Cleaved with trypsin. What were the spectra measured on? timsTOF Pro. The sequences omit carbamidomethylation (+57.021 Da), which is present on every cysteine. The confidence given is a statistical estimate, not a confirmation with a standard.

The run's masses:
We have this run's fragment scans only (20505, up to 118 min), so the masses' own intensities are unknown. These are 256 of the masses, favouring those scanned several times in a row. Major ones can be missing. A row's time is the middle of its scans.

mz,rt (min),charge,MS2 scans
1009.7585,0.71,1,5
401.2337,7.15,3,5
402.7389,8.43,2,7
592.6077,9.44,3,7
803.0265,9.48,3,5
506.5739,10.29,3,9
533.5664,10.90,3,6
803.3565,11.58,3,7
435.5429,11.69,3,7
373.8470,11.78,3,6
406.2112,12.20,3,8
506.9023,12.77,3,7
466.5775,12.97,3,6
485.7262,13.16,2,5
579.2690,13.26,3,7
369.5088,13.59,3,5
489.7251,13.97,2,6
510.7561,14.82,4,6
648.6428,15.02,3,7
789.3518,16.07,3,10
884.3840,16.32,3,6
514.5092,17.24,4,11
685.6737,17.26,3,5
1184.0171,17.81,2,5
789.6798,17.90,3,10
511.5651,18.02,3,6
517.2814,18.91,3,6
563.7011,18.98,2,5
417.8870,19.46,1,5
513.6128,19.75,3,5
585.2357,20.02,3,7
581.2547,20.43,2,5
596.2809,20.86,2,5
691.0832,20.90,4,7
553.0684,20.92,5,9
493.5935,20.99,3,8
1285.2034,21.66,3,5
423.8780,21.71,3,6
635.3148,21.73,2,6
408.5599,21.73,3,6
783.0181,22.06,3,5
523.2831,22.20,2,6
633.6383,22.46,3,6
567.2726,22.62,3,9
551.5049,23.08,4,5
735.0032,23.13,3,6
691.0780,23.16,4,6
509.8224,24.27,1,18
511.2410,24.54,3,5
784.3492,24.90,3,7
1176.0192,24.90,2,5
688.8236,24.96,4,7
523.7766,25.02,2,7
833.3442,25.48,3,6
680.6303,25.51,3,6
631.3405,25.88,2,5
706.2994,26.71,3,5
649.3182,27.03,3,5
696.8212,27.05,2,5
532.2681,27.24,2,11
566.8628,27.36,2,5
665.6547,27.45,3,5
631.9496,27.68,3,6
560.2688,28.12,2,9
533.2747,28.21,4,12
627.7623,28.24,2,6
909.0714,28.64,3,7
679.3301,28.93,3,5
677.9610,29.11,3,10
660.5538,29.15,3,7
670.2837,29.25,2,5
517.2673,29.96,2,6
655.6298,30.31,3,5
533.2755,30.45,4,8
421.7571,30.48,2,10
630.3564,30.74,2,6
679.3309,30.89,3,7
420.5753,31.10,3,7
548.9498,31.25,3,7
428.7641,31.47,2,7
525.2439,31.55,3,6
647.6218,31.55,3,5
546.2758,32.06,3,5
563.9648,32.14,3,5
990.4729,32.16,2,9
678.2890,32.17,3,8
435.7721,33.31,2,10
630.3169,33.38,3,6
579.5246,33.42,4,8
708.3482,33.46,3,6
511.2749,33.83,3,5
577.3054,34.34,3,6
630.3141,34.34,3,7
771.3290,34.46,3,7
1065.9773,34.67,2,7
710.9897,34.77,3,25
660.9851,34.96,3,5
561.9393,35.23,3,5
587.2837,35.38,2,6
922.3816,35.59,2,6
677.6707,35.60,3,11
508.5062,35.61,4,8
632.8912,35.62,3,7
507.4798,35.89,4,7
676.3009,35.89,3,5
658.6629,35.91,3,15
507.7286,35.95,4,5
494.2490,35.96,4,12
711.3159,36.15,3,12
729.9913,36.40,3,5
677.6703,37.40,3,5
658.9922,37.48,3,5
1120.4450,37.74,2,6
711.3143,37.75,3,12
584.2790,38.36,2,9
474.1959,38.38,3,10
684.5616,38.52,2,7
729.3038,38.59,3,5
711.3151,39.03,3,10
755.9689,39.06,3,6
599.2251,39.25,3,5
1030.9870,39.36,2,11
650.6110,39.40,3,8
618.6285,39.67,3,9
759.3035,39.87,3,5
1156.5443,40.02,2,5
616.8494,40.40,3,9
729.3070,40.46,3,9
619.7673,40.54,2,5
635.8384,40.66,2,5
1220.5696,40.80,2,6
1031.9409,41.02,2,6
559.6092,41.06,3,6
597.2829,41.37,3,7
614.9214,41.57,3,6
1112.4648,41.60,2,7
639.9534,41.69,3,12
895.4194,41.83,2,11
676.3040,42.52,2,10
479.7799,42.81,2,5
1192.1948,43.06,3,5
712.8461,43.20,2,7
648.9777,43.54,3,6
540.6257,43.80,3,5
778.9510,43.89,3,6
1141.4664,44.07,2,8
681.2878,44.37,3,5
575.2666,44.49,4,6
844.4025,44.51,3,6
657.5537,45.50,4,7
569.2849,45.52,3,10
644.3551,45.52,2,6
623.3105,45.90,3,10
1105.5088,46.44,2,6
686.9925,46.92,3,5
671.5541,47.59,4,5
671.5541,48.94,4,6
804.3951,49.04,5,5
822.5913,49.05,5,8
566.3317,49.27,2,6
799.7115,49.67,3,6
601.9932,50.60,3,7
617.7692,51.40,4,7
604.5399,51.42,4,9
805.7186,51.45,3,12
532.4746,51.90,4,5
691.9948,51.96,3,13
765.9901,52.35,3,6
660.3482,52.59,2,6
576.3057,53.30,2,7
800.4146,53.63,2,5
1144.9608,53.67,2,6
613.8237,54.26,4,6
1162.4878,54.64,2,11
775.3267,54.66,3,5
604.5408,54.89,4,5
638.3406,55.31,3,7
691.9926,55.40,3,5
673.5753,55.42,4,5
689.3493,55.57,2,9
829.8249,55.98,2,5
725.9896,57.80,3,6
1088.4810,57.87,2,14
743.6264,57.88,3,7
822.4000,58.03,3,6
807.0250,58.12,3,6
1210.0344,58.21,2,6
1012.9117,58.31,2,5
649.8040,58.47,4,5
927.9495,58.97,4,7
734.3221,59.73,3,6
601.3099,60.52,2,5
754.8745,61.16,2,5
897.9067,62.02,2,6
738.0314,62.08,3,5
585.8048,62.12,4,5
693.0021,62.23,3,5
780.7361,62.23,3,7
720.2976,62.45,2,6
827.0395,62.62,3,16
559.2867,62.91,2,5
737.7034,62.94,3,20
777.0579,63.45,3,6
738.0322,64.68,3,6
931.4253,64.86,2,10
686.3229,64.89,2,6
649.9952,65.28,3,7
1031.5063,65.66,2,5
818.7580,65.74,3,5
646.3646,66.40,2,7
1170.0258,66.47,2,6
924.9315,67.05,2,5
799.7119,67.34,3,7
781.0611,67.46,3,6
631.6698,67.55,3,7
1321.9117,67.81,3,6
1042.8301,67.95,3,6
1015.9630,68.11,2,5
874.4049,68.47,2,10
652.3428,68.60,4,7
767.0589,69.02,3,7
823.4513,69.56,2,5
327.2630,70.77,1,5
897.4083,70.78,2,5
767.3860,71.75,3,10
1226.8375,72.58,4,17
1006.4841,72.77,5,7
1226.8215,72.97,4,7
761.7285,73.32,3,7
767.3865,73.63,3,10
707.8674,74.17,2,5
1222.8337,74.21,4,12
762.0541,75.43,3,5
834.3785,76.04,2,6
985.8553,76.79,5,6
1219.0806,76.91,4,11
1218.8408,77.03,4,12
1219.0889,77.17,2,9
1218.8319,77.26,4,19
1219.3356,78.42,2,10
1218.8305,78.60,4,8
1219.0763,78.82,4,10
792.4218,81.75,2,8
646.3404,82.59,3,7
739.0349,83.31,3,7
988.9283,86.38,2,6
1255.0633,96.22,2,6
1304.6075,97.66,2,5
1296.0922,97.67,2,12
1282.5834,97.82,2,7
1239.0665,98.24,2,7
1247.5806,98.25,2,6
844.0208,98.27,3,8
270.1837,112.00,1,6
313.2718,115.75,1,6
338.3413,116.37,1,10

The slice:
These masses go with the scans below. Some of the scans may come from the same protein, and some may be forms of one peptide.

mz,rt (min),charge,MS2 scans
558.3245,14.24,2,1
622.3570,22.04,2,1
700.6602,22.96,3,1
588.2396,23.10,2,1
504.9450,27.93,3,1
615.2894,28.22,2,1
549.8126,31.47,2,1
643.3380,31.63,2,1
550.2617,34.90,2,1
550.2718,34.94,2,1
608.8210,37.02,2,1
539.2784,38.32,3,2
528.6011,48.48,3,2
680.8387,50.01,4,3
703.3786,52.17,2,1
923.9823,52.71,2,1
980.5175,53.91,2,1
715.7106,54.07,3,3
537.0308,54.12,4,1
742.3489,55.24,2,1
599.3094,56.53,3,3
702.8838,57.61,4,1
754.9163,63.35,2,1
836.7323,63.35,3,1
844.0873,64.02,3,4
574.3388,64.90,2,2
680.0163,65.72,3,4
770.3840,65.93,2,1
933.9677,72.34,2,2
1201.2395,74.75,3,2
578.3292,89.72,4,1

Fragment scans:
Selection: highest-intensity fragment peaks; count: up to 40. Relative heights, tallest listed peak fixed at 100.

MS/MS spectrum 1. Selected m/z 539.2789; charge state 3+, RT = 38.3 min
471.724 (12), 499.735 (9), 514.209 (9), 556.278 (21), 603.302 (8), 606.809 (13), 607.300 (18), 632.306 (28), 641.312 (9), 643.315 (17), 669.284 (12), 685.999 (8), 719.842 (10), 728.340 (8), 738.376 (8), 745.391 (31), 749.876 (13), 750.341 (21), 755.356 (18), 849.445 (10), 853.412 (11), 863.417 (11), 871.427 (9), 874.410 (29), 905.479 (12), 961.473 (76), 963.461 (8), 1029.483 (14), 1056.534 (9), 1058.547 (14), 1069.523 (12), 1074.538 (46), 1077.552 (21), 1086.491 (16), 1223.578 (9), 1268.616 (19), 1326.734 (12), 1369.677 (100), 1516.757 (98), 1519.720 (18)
Identified fragments:
632.306 y5
745.391 y6
961.473 y8
1074.538 y9
1268.616 y11
1369.677 y12
1516.757 y13
871.427 b8
1056.534 y9-H2O
749.876 y13-H2O²⁺
853.412 b8-H2O
Top hit: VFTGHLSEINSHFK
How sure: 0.99

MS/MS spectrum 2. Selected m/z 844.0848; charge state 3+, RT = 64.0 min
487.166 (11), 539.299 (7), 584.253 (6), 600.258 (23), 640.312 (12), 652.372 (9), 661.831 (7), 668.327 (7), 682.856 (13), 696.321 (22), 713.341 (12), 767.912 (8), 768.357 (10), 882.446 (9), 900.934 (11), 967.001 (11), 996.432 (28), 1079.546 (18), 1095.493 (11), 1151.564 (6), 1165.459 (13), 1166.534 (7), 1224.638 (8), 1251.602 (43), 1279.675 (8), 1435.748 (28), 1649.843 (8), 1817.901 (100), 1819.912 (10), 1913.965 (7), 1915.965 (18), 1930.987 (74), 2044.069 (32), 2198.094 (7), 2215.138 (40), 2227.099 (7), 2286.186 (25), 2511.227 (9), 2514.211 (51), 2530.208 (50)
Identified fragments:
768.357 y6
996.432 y8
1095.493 y9
1166.534 y10
640.312 y11²⁺
1817.901 y16
1930.987 y17
2044.069 y18
1079.546 y19²⁺
2215.138 y20
2286.186 y21
600.258 b6
713.341 b7
682.856 b13²⁺
1435.748 b14
767.912 b15²⁺
900.934 y16-NH3²⁺
1913.965 y17-NH3
2198.094 y20-NH3
696.321 b7-NH3
652.372 internal PDRAVL
Top hit: DEAGNIIPDRAVLAVNNEYTNNK
How sure: 0.99

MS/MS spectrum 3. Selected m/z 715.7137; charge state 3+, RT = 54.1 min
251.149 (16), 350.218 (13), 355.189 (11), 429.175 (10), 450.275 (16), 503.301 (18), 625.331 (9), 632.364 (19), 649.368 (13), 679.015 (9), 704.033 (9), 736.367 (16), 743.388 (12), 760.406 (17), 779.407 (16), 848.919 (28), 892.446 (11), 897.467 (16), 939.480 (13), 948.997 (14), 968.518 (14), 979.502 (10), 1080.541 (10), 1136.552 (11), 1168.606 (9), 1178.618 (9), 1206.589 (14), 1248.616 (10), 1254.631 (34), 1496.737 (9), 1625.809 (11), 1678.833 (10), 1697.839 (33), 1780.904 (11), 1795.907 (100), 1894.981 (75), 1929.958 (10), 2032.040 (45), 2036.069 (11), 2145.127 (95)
Identified fragments:
632.364 y6
760.406 y7
897.467 y8
968.518 y9
1254.631 y12
1625.809 y15
848.919 y16²⁺
1795.907 y17
1894.981 y18
2032.040 y19
251.149 b2
350.218 b3
649.368 b6
743.388 y7-NH3
1678.833 y16-H2O
939.480 y18-NH3²⁺
1496.737 b14-NH3
2145.127 precursor
Top hit: LHVVAEELSAQAHQIAETAK
How sure: 0.99

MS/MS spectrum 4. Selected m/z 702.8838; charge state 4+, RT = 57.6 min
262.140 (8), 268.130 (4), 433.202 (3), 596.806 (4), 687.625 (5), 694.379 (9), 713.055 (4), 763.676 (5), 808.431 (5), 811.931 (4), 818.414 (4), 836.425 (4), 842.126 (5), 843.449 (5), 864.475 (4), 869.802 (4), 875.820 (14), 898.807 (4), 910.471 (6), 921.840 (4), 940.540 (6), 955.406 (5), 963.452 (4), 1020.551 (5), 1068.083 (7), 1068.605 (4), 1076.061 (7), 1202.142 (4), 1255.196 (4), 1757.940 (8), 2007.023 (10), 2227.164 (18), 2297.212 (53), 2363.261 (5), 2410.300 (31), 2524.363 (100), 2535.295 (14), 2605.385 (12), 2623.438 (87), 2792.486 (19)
Identified fragments: none
Top hit: none found

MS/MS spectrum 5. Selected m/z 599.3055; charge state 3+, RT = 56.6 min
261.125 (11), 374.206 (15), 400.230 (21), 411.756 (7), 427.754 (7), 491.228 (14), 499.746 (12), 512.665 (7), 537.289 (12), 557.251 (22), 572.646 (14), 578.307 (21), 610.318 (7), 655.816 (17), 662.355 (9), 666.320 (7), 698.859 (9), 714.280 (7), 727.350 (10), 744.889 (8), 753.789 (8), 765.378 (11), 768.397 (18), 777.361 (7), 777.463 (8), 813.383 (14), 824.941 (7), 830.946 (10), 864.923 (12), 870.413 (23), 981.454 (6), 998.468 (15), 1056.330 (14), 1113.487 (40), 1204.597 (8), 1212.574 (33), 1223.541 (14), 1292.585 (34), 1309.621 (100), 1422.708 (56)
Identified fragments: none
Top hit: unassigned

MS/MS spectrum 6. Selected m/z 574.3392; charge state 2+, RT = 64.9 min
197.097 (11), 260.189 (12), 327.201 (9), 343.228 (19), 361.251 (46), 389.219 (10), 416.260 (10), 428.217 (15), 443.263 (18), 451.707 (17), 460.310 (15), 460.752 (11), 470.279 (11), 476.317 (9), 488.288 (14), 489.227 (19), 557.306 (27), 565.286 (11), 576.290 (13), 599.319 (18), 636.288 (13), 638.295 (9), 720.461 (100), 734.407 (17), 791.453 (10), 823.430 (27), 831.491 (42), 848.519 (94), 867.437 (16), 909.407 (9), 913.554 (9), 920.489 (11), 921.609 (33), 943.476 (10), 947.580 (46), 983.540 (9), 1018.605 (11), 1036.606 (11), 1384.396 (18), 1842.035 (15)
Identified fragments:
361.251 y3
460.310 y4
720.461 y6
848.519 y7
947.580 y8
1018.605 y9
428.217 b4
343.228 y3-H2O
831.491 y7-NH3
416.260 y7-NH3²⁺
983.540 b9-H2O
389.219 internal QFL
Top hit: EAVQFLVTIK
How sure: 0.99

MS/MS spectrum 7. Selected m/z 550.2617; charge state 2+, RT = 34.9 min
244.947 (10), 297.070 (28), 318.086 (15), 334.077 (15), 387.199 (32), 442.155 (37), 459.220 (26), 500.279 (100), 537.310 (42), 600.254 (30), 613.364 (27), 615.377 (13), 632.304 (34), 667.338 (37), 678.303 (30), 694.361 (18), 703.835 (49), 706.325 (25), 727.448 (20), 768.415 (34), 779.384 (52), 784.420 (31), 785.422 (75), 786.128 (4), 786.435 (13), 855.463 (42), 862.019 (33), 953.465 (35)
Relative to scan 2, the neutral mass is about 1430.72 Da lighter. The peaks in common include scan 2's b6. Moved by the same mass: scan 2's y20 to 784.420 (y7 here), y21 to 855.463 (y8 here).
Identified fragments:
387.199 y3
500.279 y4
613.364 y5
784.420 y7
855.463 y8
600.254 b6
Top hit: DEAGNIIPDR
How sure: 0.90

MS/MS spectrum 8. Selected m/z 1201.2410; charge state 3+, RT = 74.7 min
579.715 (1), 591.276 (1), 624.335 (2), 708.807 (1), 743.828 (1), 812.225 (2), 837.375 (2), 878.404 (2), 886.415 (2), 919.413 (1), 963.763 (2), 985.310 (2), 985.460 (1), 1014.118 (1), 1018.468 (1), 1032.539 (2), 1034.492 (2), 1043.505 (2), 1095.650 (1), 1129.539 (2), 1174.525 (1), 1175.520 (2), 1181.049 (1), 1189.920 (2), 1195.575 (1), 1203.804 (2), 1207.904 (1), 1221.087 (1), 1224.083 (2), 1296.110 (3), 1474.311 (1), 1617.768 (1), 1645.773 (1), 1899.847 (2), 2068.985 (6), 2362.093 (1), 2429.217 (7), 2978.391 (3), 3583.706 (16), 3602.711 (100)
Identified fragments:
624.335 y6
1174.525 b10
743.828 b14²⁺
886.415 b17²⁺
1899.847 b18
1043.505 b20²⁺
1181.049 b23²⁺
2978.391 b29
985.460 b19-NH3²⁺
2068.985 b20-NH3
1034.492 b20-H2O²⁺
1195.575 precursor-NH3³⁺
1175.520 b10 iso1
Top hit: GDFRNNVNEQPGSASVVQSVSTSLNGLGYSGIGYK
How sure: 0.60
Lower-ranked matches: none of these [0.40]

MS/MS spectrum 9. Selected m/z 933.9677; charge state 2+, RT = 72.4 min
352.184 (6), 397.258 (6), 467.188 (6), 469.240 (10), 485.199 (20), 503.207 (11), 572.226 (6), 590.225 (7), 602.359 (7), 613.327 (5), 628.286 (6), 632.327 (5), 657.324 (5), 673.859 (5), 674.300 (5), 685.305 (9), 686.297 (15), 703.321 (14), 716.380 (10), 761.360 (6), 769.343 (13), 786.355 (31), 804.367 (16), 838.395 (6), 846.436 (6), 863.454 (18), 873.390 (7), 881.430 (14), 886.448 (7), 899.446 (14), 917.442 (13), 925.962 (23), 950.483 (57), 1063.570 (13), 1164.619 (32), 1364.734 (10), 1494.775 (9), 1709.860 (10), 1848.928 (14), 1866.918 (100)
Identified fragments:
716.380 y6
863.454 y7
950.483 y8
1063.570 y9
1164.619 y10
1364.734 y12
503.207 b5
703.321 b7
804.367 b8
917.442 b9
846.436 y7-NH3
673.859 y12-H2O²⁺
485.199 b5-H2O
572.226 b6-H2O
685.305 b7-H2O
686.297 b7-NH3
786.355 b8-H2O
899.446 b9-H2O
1866.918 precursor
Top hit: TGQSESITISFDQVLNK
How sure: 0.90

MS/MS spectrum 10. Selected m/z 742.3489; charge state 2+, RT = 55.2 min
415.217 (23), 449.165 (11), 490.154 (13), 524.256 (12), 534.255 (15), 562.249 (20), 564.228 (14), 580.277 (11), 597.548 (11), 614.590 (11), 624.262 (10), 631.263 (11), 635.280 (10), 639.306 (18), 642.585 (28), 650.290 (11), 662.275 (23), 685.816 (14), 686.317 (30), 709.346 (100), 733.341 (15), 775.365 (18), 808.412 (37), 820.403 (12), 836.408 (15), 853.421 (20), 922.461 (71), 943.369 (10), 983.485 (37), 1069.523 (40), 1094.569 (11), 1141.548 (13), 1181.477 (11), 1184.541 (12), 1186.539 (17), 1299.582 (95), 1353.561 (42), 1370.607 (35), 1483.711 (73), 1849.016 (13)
Identified fragments:
709.346 y6
808.412 y7
922.461 y8
1069.523 y9
1184.541 y10
1299.582 y11
650.290 y11²⁺
1370.607 y12
685.816 y12²⁺
562.249 b5
775.365 b7
1353.561 y12-NH3
534.255 a5
733.341 precursor-H2O²⁺
449.165 internal ADDF
Top hit: IADDFNVANDVYK
How sure: 0.99

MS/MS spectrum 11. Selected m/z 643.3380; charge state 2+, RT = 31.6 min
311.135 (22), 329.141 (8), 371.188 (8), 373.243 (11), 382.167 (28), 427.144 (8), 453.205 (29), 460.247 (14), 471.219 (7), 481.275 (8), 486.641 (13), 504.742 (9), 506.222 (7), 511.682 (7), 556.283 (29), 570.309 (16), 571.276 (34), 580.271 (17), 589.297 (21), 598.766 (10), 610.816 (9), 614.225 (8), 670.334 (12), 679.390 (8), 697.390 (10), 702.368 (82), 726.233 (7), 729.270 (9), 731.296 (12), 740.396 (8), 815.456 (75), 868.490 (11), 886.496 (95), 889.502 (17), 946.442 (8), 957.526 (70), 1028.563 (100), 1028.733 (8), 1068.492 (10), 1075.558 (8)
Identified fragments:
460.247 y4
589.297 y5
702.368 y6
815.456 y7
886.496 y8
957.526 y9
1028.563 y10
329.141 b3
471.219 b5
697.390 b7
571.276 y5-H2O
868.490 y8-H2O
570.309 y11-NH3²⁺
311.135 b3-H2O
382.167 b4-H2O
453.205 b5-H2O
679.390 b7-H2O
371.188 internal IEQ
Top hit: EQAAAIIEQANK
How sure: 0.99

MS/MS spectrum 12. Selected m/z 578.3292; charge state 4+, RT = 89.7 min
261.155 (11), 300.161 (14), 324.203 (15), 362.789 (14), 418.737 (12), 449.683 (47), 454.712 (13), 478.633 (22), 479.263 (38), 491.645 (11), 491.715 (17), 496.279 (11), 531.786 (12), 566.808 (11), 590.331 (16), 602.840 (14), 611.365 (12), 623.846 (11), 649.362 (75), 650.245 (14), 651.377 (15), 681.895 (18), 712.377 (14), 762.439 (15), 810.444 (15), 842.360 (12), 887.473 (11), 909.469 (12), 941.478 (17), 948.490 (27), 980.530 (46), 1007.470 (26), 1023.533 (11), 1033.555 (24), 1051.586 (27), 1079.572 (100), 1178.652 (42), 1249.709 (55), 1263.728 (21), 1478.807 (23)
Identified fragments:
261.155 y2
479.263 y4
649.362 y6
762.439 y7
909.469 b8
1079.572 b10
1178.652 b11
1249.709 b12
681.895 b13²⁺
531.786 b10-NH3²⁺
1051.586 a10
Top hit: KYGYKPTAVAVAIDALAVFANK
How sure: 0.90

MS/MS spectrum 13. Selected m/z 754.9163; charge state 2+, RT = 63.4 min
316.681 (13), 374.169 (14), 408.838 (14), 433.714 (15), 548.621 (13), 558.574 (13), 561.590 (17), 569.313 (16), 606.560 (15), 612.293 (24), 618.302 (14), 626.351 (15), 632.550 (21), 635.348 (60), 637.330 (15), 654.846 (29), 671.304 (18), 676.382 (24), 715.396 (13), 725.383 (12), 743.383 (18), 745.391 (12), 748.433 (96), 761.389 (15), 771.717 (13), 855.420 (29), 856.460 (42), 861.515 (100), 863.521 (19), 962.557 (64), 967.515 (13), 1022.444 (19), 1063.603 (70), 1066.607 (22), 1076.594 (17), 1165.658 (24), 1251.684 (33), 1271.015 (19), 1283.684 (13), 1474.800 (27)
Identified fragments:
635.348 y5
748.433 y6
861.515 y7
962.557 y8
1063.603 y9
1251.684 y11
626.351 y11²⁺
761.389 b8
743.383 b8-H2O
856.460 b9-H2O
Top hit: SAVSTTTILPSYIR
How sure: 0.90

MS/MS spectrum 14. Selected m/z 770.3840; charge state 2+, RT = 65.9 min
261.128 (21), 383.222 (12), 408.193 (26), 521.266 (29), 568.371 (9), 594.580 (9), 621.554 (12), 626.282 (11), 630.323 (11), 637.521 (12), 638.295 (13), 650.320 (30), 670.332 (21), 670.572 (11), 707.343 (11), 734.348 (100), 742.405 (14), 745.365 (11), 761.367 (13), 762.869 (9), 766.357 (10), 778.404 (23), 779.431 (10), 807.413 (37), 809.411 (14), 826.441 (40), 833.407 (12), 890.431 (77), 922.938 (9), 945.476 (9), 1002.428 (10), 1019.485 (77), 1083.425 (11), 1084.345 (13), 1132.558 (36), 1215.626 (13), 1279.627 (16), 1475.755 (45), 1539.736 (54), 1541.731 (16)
Identified fragments:
734.348 y6
833.407 y7
890.431 y8
1019.485 y9
1132.558 y10
1279.627 y11
261.128 b2
408.193 b3
650.320 b5
707.343 b6
826.441 y8-CH4SO
1215.626 y11-CH4SO
742.405 b7-CH4SO
761.367 precursor-H2O²⁺
Top hit: M[Oxidation]LFLEGVPDM[Oxidation]VTR
How sure: 0.99

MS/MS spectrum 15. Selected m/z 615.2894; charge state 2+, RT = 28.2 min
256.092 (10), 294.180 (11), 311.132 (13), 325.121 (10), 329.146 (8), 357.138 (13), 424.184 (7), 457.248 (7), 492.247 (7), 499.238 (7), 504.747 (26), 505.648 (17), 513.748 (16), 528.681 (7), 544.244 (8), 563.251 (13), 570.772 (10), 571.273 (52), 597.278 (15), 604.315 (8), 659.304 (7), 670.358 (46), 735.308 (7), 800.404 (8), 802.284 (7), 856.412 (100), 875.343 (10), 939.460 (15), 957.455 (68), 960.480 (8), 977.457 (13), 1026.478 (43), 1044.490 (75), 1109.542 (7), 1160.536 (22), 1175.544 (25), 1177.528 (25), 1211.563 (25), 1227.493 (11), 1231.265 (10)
Identified fragments:
294.180 y2
457.248 y3
670.358 y5
856.412 y7
957.455 y8
1044.490 y9
659.304 b7
939.460 y8-H2O
1026.478 y9-H2O
513.748 y9-H2O²⁺
570.772 y10-H2O²⁺
571.273 y10-NH3²⁺
256.092 b3-NH3
357.138 b4-NH3
Top hit: ANSTGEVNYFK
How sure: 0.99

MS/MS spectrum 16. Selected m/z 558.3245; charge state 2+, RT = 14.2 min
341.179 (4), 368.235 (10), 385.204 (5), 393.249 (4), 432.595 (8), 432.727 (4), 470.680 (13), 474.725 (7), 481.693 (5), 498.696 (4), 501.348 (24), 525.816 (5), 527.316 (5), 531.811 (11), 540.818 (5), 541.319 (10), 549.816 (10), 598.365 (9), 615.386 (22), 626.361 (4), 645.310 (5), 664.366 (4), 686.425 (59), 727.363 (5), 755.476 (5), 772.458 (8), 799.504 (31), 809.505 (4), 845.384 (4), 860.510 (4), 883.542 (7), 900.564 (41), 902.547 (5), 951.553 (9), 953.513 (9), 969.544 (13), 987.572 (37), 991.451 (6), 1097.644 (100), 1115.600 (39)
Identified fragments:
501.348 y4
615.386 y5
686.425 y6
799.504 y7
900.564 y8
987.572 y9
969.544 b9
598.365 y5-NH3
883.542 y8-NH3
951.553 b9-H2O
549.816 precursor-NH3²⁺
Top hit: QSTIANVVRK
How sure: 0.99

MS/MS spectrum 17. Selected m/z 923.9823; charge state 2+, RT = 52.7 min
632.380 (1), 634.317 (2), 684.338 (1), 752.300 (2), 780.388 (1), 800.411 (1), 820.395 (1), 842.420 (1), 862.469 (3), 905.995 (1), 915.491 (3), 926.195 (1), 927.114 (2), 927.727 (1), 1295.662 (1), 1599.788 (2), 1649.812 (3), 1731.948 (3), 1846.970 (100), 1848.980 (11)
Identified fragments:
1731.948 y16
800.411 b15²⁺
634.317 b12-NH3²⁺
684.338 b13-H2O²⁺
842.420 b16-NH3²⁺
915.491 precursor-NH3²⁺
1846.970 precursor
Top hit: DRESTTPVVGEITLTTK
How sure: 0.60
Lower-ranked matches: none of these [0.40]

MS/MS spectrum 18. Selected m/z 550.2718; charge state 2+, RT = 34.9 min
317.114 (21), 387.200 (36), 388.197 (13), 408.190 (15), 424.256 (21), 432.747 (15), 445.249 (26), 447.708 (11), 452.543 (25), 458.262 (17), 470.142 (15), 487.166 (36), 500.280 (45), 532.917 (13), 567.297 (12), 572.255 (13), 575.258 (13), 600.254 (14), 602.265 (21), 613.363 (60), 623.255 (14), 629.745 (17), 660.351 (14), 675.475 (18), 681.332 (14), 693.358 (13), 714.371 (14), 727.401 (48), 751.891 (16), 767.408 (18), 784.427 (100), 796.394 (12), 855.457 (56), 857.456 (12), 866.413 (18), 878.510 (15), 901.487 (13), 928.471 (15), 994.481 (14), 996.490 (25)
Same precursor as scan 7 and at about the same time. Recurring here: that scan's b6, y3, y4, y5, y7 and y8.
Identified fragments:
387.200 y3
500.280 y4
613.363 y5
727.401 y6
784.427 y7
855.457 y8
487.166 b5
600.254 b6
767.408 y7-NH3
470.142 b5-NH3
Top hit: DEAGNIIPDR
How sure: 0.99

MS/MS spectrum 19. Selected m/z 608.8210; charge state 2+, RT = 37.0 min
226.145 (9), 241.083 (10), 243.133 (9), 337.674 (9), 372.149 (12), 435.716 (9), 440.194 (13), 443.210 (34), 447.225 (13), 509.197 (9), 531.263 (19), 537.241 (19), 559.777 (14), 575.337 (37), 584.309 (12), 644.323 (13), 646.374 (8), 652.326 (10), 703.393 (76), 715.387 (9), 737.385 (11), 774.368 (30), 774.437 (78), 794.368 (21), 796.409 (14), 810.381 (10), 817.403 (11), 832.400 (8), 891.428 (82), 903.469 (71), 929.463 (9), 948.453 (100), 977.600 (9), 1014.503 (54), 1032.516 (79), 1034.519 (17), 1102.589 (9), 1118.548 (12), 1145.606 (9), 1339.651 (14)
Identified fragments:
575.337 y5
646.374 y6
703.393 y7
774.437 y8
903.469 y9
1032.516 y10
1145.606 y11
443.210 b4
1014.503 y10-H2O
243.133 internal LE
Top hit: ALEEAGASVELK
How sure: 0.99

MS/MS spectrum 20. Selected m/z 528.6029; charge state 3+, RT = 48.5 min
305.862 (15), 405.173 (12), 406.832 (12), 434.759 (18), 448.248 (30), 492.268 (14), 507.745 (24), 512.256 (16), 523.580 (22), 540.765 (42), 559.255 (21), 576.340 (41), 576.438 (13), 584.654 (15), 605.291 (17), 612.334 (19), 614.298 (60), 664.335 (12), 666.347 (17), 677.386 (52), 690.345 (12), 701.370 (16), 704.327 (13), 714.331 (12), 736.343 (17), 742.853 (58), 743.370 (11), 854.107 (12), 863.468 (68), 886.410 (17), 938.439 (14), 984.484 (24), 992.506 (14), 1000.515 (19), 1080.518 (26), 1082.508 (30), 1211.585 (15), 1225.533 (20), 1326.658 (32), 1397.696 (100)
Identified fragments:
576.340 y5
677.386 y6
863.468 y7
512.256 y8²⁺
1080.518 y9
540.765 y9²⁺
614.298 y10²⁺
1326.658 y11
1397.696 y12
605.291 y10-H2O²⁺
690.345 y12-H2O²⁺
Top hit: VSAVFGCWTSVSRK
How sure: 0.99

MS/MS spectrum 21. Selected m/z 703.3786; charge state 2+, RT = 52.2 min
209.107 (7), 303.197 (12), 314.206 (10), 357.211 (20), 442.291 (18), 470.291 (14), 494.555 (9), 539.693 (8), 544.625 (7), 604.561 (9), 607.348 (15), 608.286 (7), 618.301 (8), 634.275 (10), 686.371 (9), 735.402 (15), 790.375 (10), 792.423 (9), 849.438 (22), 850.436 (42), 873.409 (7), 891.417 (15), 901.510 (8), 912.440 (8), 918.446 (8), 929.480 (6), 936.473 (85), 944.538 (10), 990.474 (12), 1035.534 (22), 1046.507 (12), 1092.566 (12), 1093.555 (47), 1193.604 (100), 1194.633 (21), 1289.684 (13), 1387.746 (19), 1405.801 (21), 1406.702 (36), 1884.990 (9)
Identified fragments:
303.197 y3
735.402 y7
792.423 y8
849.438 y9
936.473 y10
1035.534 y11
1092.566 y12
1193.604 y13
314.206 b3
470.291 b5
918.446 y10-H2O
1289.684 y14-NH3
929.480 b10-H2O
Top hit: VITGVSGGEFGVVGK
How sure: 0.99

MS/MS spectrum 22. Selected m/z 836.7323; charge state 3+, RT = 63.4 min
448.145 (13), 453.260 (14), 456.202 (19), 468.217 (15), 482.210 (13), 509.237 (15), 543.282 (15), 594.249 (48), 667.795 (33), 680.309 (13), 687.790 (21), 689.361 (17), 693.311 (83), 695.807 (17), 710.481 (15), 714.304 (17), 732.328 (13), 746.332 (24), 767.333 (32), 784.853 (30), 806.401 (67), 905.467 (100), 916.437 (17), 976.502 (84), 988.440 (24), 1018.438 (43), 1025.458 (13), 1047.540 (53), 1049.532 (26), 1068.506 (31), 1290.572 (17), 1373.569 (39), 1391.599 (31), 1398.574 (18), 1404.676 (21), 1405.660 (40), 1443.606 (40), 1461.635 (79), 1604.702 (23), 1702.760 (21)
Identified fragments:
594.249 y5
693.311 y6
806.401 y7
905.467 y8
976.502 y9
1047.540 y10
1404.676 y14
1068.506 y22²⁺
1461.635 b16
1702.760 b19
456.202 b5-H2O
1373.569 b15-NH3
1443.606 b16-H2O
448.145 internal CSAE
Top hit: DGTVTAGNSSTINDGAAAVIVCSAEK
How sure: 0.90

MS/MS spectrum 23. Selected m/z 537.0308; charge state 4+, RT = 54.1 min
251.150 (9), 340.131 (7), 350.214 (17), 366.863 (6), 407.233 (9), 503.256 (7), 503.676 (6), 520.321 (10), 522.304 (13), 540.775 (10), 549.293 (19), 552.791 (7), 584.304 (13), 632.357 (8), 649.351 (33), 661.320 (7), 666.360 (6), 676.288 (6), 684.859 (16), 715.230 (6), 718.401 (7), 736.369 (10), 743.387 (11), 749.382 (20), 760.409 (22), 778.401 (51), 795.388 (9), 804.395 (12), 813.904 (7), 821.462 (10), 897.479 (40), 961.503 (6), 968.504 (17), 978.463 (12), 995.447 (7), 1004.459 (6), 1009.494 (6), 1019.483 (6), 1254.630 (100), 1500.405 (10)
The same neutral mass as scan 3, in a different charge state and at about the same time. Shared peaks include that scan's b2, b3, y6, y7, y8, y9 and y12.
Identified fragments:
632.357 y6
760.409 y7
897.479 y8
968.504 y9
584.304 y11²⁺
1254.630 y12
251.150 b2
350.214 b3
520.321 b5
649.351 b6
778.401 b7
743.387 y7-NH3
804.395 y15-H2O²⁺
407.233 internal HVVA
Top hit: LHVVAEELSAQAHQIAETAK
How sure: 0.99

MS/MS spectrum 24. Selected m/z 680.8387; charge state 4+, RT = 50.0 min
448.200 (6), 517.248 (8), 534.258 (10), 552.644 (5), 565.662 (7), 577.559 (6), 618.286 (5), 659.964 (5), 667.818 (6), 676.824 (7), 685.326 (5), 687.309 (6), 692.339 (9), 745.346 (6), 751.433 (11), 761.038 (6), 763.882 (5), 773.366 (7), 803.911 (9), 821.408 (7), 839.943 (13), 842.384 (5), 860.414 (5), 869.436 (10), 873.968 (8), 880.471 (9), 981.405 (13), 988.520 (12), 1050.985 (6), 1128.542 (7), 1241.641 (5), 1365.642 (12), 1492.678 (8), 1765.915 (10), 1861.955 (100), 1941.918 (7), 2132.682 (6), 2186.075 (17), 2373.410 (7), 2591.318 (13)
Identified fragments:
751.433 y7
880.471 y8
803.911 y14²⁺
1861.955 y17
988.520 y18²⁺
869.436 y23³⁺
534.258 b4
745.346 b6
873.968 y16-H2O²⁺
517.248 b4-NH3
842.384 b7-NH3
Top hit: NKYQPNNPSANRDLLDEGTLYVAK
How sure: 0.90

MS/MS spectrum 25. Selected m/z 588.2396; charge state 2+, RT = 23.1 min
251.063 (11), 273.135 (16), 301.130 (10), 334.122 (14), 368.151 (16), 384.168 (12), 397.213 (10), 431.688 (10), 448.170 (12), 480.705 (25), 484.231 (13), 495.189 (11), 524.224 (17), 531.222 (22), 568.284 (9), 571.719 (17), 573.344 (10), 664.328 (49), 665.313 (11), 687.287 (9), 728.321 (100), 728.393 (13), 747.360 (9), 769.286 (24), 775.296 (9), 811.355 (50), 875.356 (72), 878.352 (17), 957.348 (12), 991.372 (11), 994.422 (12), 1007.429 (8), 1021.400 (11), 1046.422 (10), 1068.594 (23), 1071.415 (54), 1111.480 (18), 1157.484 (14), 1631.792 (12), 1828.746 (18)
Identified fragments:
397.213 y3
484.231 y4
728.321 y6
875.356 y7
531.222 y8²⁺
301.130 b2
448.170 b3
664.328 y6-CH4SO
811.355 y7-CH4SO
273.135 a2
495.189 internal PM[Oxidation]SY
Top hit: NWM[Oxidation]PM[Oxidation]SYSK
How sure: 0.99

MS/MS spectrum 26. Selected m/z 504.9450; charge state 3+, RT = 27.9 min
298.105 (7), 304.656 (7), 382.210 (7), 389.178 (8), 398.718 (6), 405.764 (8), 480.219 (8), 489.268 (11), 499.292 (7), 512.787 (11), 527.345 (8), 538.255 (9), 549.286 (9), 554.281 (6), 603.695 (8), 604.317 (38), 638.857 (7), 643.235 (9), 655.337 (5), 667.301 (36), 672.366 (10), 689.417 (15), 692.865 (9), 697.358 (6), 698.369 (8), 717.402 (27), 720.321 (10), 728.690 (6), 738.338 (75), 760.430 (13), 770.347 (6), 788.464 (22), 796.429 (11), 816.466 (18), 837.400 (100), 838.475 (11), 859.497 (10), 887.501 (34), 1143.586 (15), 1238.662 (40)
Identified fragments:
489.268 y5
697.358 y7
796.429 y8
398.718 y8²⁺
604.317 b5
717.402 b6
816.466 b7
887.501 b8
512.787 b9²⁺
1238.662 b11
304.656 y6-H2O²⁺
Top hit: YRNIGIVAHVDAGK
How sure: 0.90

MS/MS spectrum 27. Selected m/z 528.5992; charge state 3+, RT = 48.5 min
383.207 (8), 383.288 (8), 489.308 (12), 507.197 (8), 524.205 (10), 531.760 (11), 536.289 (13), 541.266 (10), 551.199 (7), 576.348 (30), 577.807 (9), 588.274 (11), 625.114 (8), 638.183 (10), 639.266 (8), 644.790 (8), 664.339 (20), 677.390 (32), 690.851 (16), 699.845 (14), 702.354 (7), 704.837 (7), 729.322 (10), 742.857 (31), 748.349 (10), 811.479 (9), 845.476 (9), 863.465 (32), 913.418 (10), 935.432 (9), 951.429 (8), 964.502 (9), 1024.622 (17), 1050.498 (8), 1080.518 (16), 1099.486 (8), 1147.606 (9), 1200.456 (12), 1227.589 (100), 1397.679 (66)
The same precursor as scan 20 and at about the same time. The peaks in common include scan 20's y5, y6, y7, y9 and y12.
Identified fragments:
489.308 y4
576.348 y5
677.390 y6
863.465 y7
1080.518 y9
1227.589 y10
1397.679 y12
742.857 y13²⁺
845.476 y7-H2O
531.760 y9-H2O²⁺
690.851 y12-NH3²⁺
551.199 internal FGCW
Top hit: VSAVFGCWTSVSRK
How sure: 0.99

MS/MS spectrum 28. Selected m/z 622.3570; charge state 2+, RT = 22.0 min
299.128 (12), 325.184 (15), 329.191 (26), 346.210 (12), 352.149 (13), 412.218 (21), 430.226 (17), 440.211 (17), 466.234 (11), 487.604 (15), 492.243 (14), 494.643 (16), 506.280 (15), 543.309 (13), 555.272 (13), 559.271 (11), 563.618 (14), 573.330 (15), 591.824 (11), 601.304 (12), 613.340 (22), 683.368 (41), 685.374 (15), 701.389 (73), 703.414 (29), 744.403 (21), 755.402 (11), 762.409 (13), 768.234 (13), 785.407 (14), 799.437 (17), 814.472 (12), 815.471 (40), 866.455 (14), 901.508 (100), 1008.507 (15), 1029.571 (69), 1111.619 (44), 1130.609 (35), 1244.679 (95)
Identified fragments:
346.210 y3
573.330 y5
701.389 y6
814.472 y7
901.508 y8
1029.571 y9
1130.609 y10
430.226 b4
543.309 b5
799.437 b7
506.280 y9-H2O²⁺
325.184 b3-H2O
412.218 b4-H2O
613.340 precursor-H2O²⁺
Top hit: LTQSIQQVQAK
How sure: 0.99

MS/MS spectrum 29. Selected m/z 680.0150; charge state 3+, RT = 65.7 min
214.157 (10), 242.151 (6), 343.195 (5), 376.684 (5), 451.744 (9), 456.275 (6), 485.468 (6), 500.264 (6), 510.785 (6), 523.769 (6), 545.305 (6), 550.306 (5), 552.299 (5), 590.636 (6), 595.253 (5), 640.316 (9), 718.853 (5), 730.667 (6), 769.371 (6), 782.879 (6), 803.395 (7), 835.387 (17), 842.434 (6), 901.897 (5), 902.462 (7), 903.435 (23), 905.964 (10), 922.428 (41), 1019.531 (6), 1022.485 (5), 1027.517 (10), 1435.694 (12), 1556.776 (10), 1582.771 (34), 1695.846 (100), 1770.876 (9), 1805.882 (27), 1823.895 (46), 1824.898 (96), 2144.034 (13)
Identified fragments:
835.387 y7
922.428 y8
1435.694 y13
1582.771 y14
1695.846 y15
1823.895 y16
343.195 b3
456.275 b4
1805.882 y16-H2O
903.435 y16-H2O²⁺
500.264 b9-H2O²⁺
550.306 b10-NH3²⁺
782.879 b15-NH3²⁺
242.151 internal IQ
1824.898 y16 iso1
Top hit: TIQLFGRNSVSGTYGYFK
How sure: 0.90

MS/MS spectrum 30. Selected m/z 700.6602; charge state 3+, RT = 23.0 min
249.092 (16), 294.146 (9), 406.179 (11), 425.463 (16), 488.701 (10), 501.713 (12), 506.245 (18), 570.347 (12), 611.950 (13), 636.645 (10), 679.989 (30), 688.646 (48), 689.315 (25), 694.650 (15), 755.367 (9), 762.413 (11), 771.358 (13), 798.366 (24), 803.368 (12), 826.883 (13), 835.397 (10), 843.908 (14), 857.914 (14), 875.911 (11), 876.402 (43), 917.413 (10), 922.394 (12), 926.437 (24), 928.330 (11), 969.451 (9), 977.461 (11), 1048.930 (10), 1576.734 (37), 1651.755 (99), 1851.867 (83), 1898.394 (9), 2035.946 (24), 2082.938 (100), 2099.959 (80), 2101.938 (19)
Identified fragments:
1651.755 y15
875.911 y16²⁺
1851.867 y17
926.437 y17²⁺
249.092 b2
1576.734 y14-H2O
694.650 precursor-H2O³⁺
2099.959 precursor
Top hit: M[Oxidation]TTVGSQDTTGPM[Oxidation]TRDELK
How sure: 0.60
Lower-ranked matches: none of these [0.40]

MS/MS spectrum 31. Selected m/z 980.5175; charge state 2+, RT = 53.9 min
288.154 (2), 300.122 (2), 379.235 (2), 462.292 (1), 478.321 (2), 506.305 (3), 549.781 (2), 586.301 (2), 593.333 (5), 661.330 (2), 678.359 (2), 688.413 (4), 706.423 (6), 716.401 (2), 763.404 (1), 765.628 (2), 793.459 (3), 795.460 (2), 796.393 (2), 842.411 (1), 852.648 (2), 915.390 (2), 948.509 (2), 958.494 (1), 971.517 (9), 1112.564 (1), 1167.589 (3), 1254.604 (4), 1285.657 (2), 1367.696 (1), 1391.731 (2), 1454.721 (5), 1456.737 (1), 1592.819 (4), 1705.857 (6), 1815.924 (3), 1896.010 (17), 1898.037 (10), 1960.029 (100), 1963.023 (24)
Identified fragments:
462.292 y4
678.359 y6
1167.589 y11
1254.604 y12
1367.696 y13
1454.721 y14
796.393 y15²⁺
506.305 b5
593.333 b6
706.423 b7
793.459 b8
549.781 b11²⁺
661.330 y6-NH3
688.413 b7-H2O
971.517 precursor-H2O²⁺
1960.029 precursor
288.154 internal SLS
Top hit: VGVLHSLSGTM[Oxidation]AISETTLK
How sure: 0.90

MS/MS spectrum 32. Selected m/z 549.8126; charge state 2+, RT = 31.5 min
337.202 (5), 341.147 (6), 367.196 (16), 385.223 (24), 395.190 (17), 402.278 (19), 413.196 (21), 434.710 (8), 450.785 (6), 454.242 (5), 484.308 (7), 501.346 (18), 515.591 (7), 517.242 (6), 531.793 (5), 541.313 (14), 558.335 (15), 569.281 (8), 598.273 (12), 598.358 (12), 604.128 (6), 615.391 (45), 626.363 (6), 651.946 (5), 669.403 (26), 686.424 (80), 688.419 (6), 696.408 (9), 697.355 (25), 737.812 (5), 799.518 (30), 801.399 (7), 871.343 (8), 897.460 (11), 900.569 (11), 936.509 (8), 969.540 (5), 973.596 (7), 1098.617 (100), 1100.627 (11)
Relative to scan 16, the neutral mass is about 17.02 Da lighter. Recurring here: that scan's y4, y5, y6, y7 and y8.
Identified fragments:
402.278 y3
501.346 y4
615.391 y5
686.424 y6
799.518 y7
900.569 y8
450.785 y8²⁺
413.196 b4
598.273 b6
697.355 b7
598.358 y5-NH3
669.403 y6-NH3
395.190 b4-H2O
541.313 precursor-NH3²⁺
1098.617 precursor
Top hit: [Gln->pyro-Glu]-QSTIANVVRK
How sure: 0.99

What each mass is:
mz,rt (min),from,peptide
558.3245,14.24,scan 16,QSTIANVVRK
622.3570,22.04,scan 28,LTQSIQQVQAK
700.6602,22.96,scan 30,M[Oxidation]TTVGSQDTTGPM[Oxidation]TRDELK (uncertain)
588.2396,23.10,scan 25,NWM[Oxidation]PM[Oxidation]SYSK
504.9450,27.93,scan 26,YRNIGIVAHVDAGK
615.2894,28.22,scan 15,ANSTGEVNYFK
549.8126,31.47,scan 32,[Gln->pyro-Glu]-QSTIANVVRK
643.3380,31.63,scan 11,EQAAAIIEQANK
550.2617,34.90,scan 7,DEAGNIIPDR
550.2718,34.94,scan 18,DEAGNIIPDR
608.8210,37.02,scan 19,ALEEAGASVELK
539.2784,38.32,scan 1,VFTGHLSEINSHFK
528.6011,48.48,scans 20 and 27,VSAVFGCWTSVSRK
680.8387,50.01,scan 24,NKYQPNNPSANRDLLDEGTLYVAK
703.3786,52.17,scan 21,VITGVSGGEFGVVGK
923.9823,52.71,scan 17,DRESTTPVVGEITLTTK (uncertain)
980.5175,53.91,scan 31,VGVLHSLSGTM[Oxidation]AISETTLK
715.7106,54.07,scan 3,LHVVAEELSAQAHQIAETAK
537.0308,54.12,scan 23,LHVVAEELSAQAHQIAETAK
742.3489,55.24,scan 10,IADDFNVANDVYK
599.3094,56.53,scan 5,no label
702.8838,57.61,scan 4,no label
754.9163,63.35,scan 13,SAVSTTTILPSYIR
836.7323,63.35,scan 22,DGTVTAGNSSTINDGAAAVIVCSAEK
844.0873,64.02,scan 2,DEAGNIIPDRAVLAVNNEYTNNK
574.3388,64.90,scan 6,EAVQFLVTIK
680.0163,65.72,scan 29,TIQLFGRNSVSGTYGYFK
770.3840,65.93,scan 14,M[Oxidation]LFLEGVPDM[Oxidation]VTR
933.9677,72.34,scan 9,TGQSESITISFDQVLNK
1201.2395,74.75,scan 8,GDFRNNVNEQPGSASVVQSVSTSLNGLGYSGIGYK (uncertain)
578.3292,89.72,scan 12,KYGYKPTAVAVAIDALAVFANK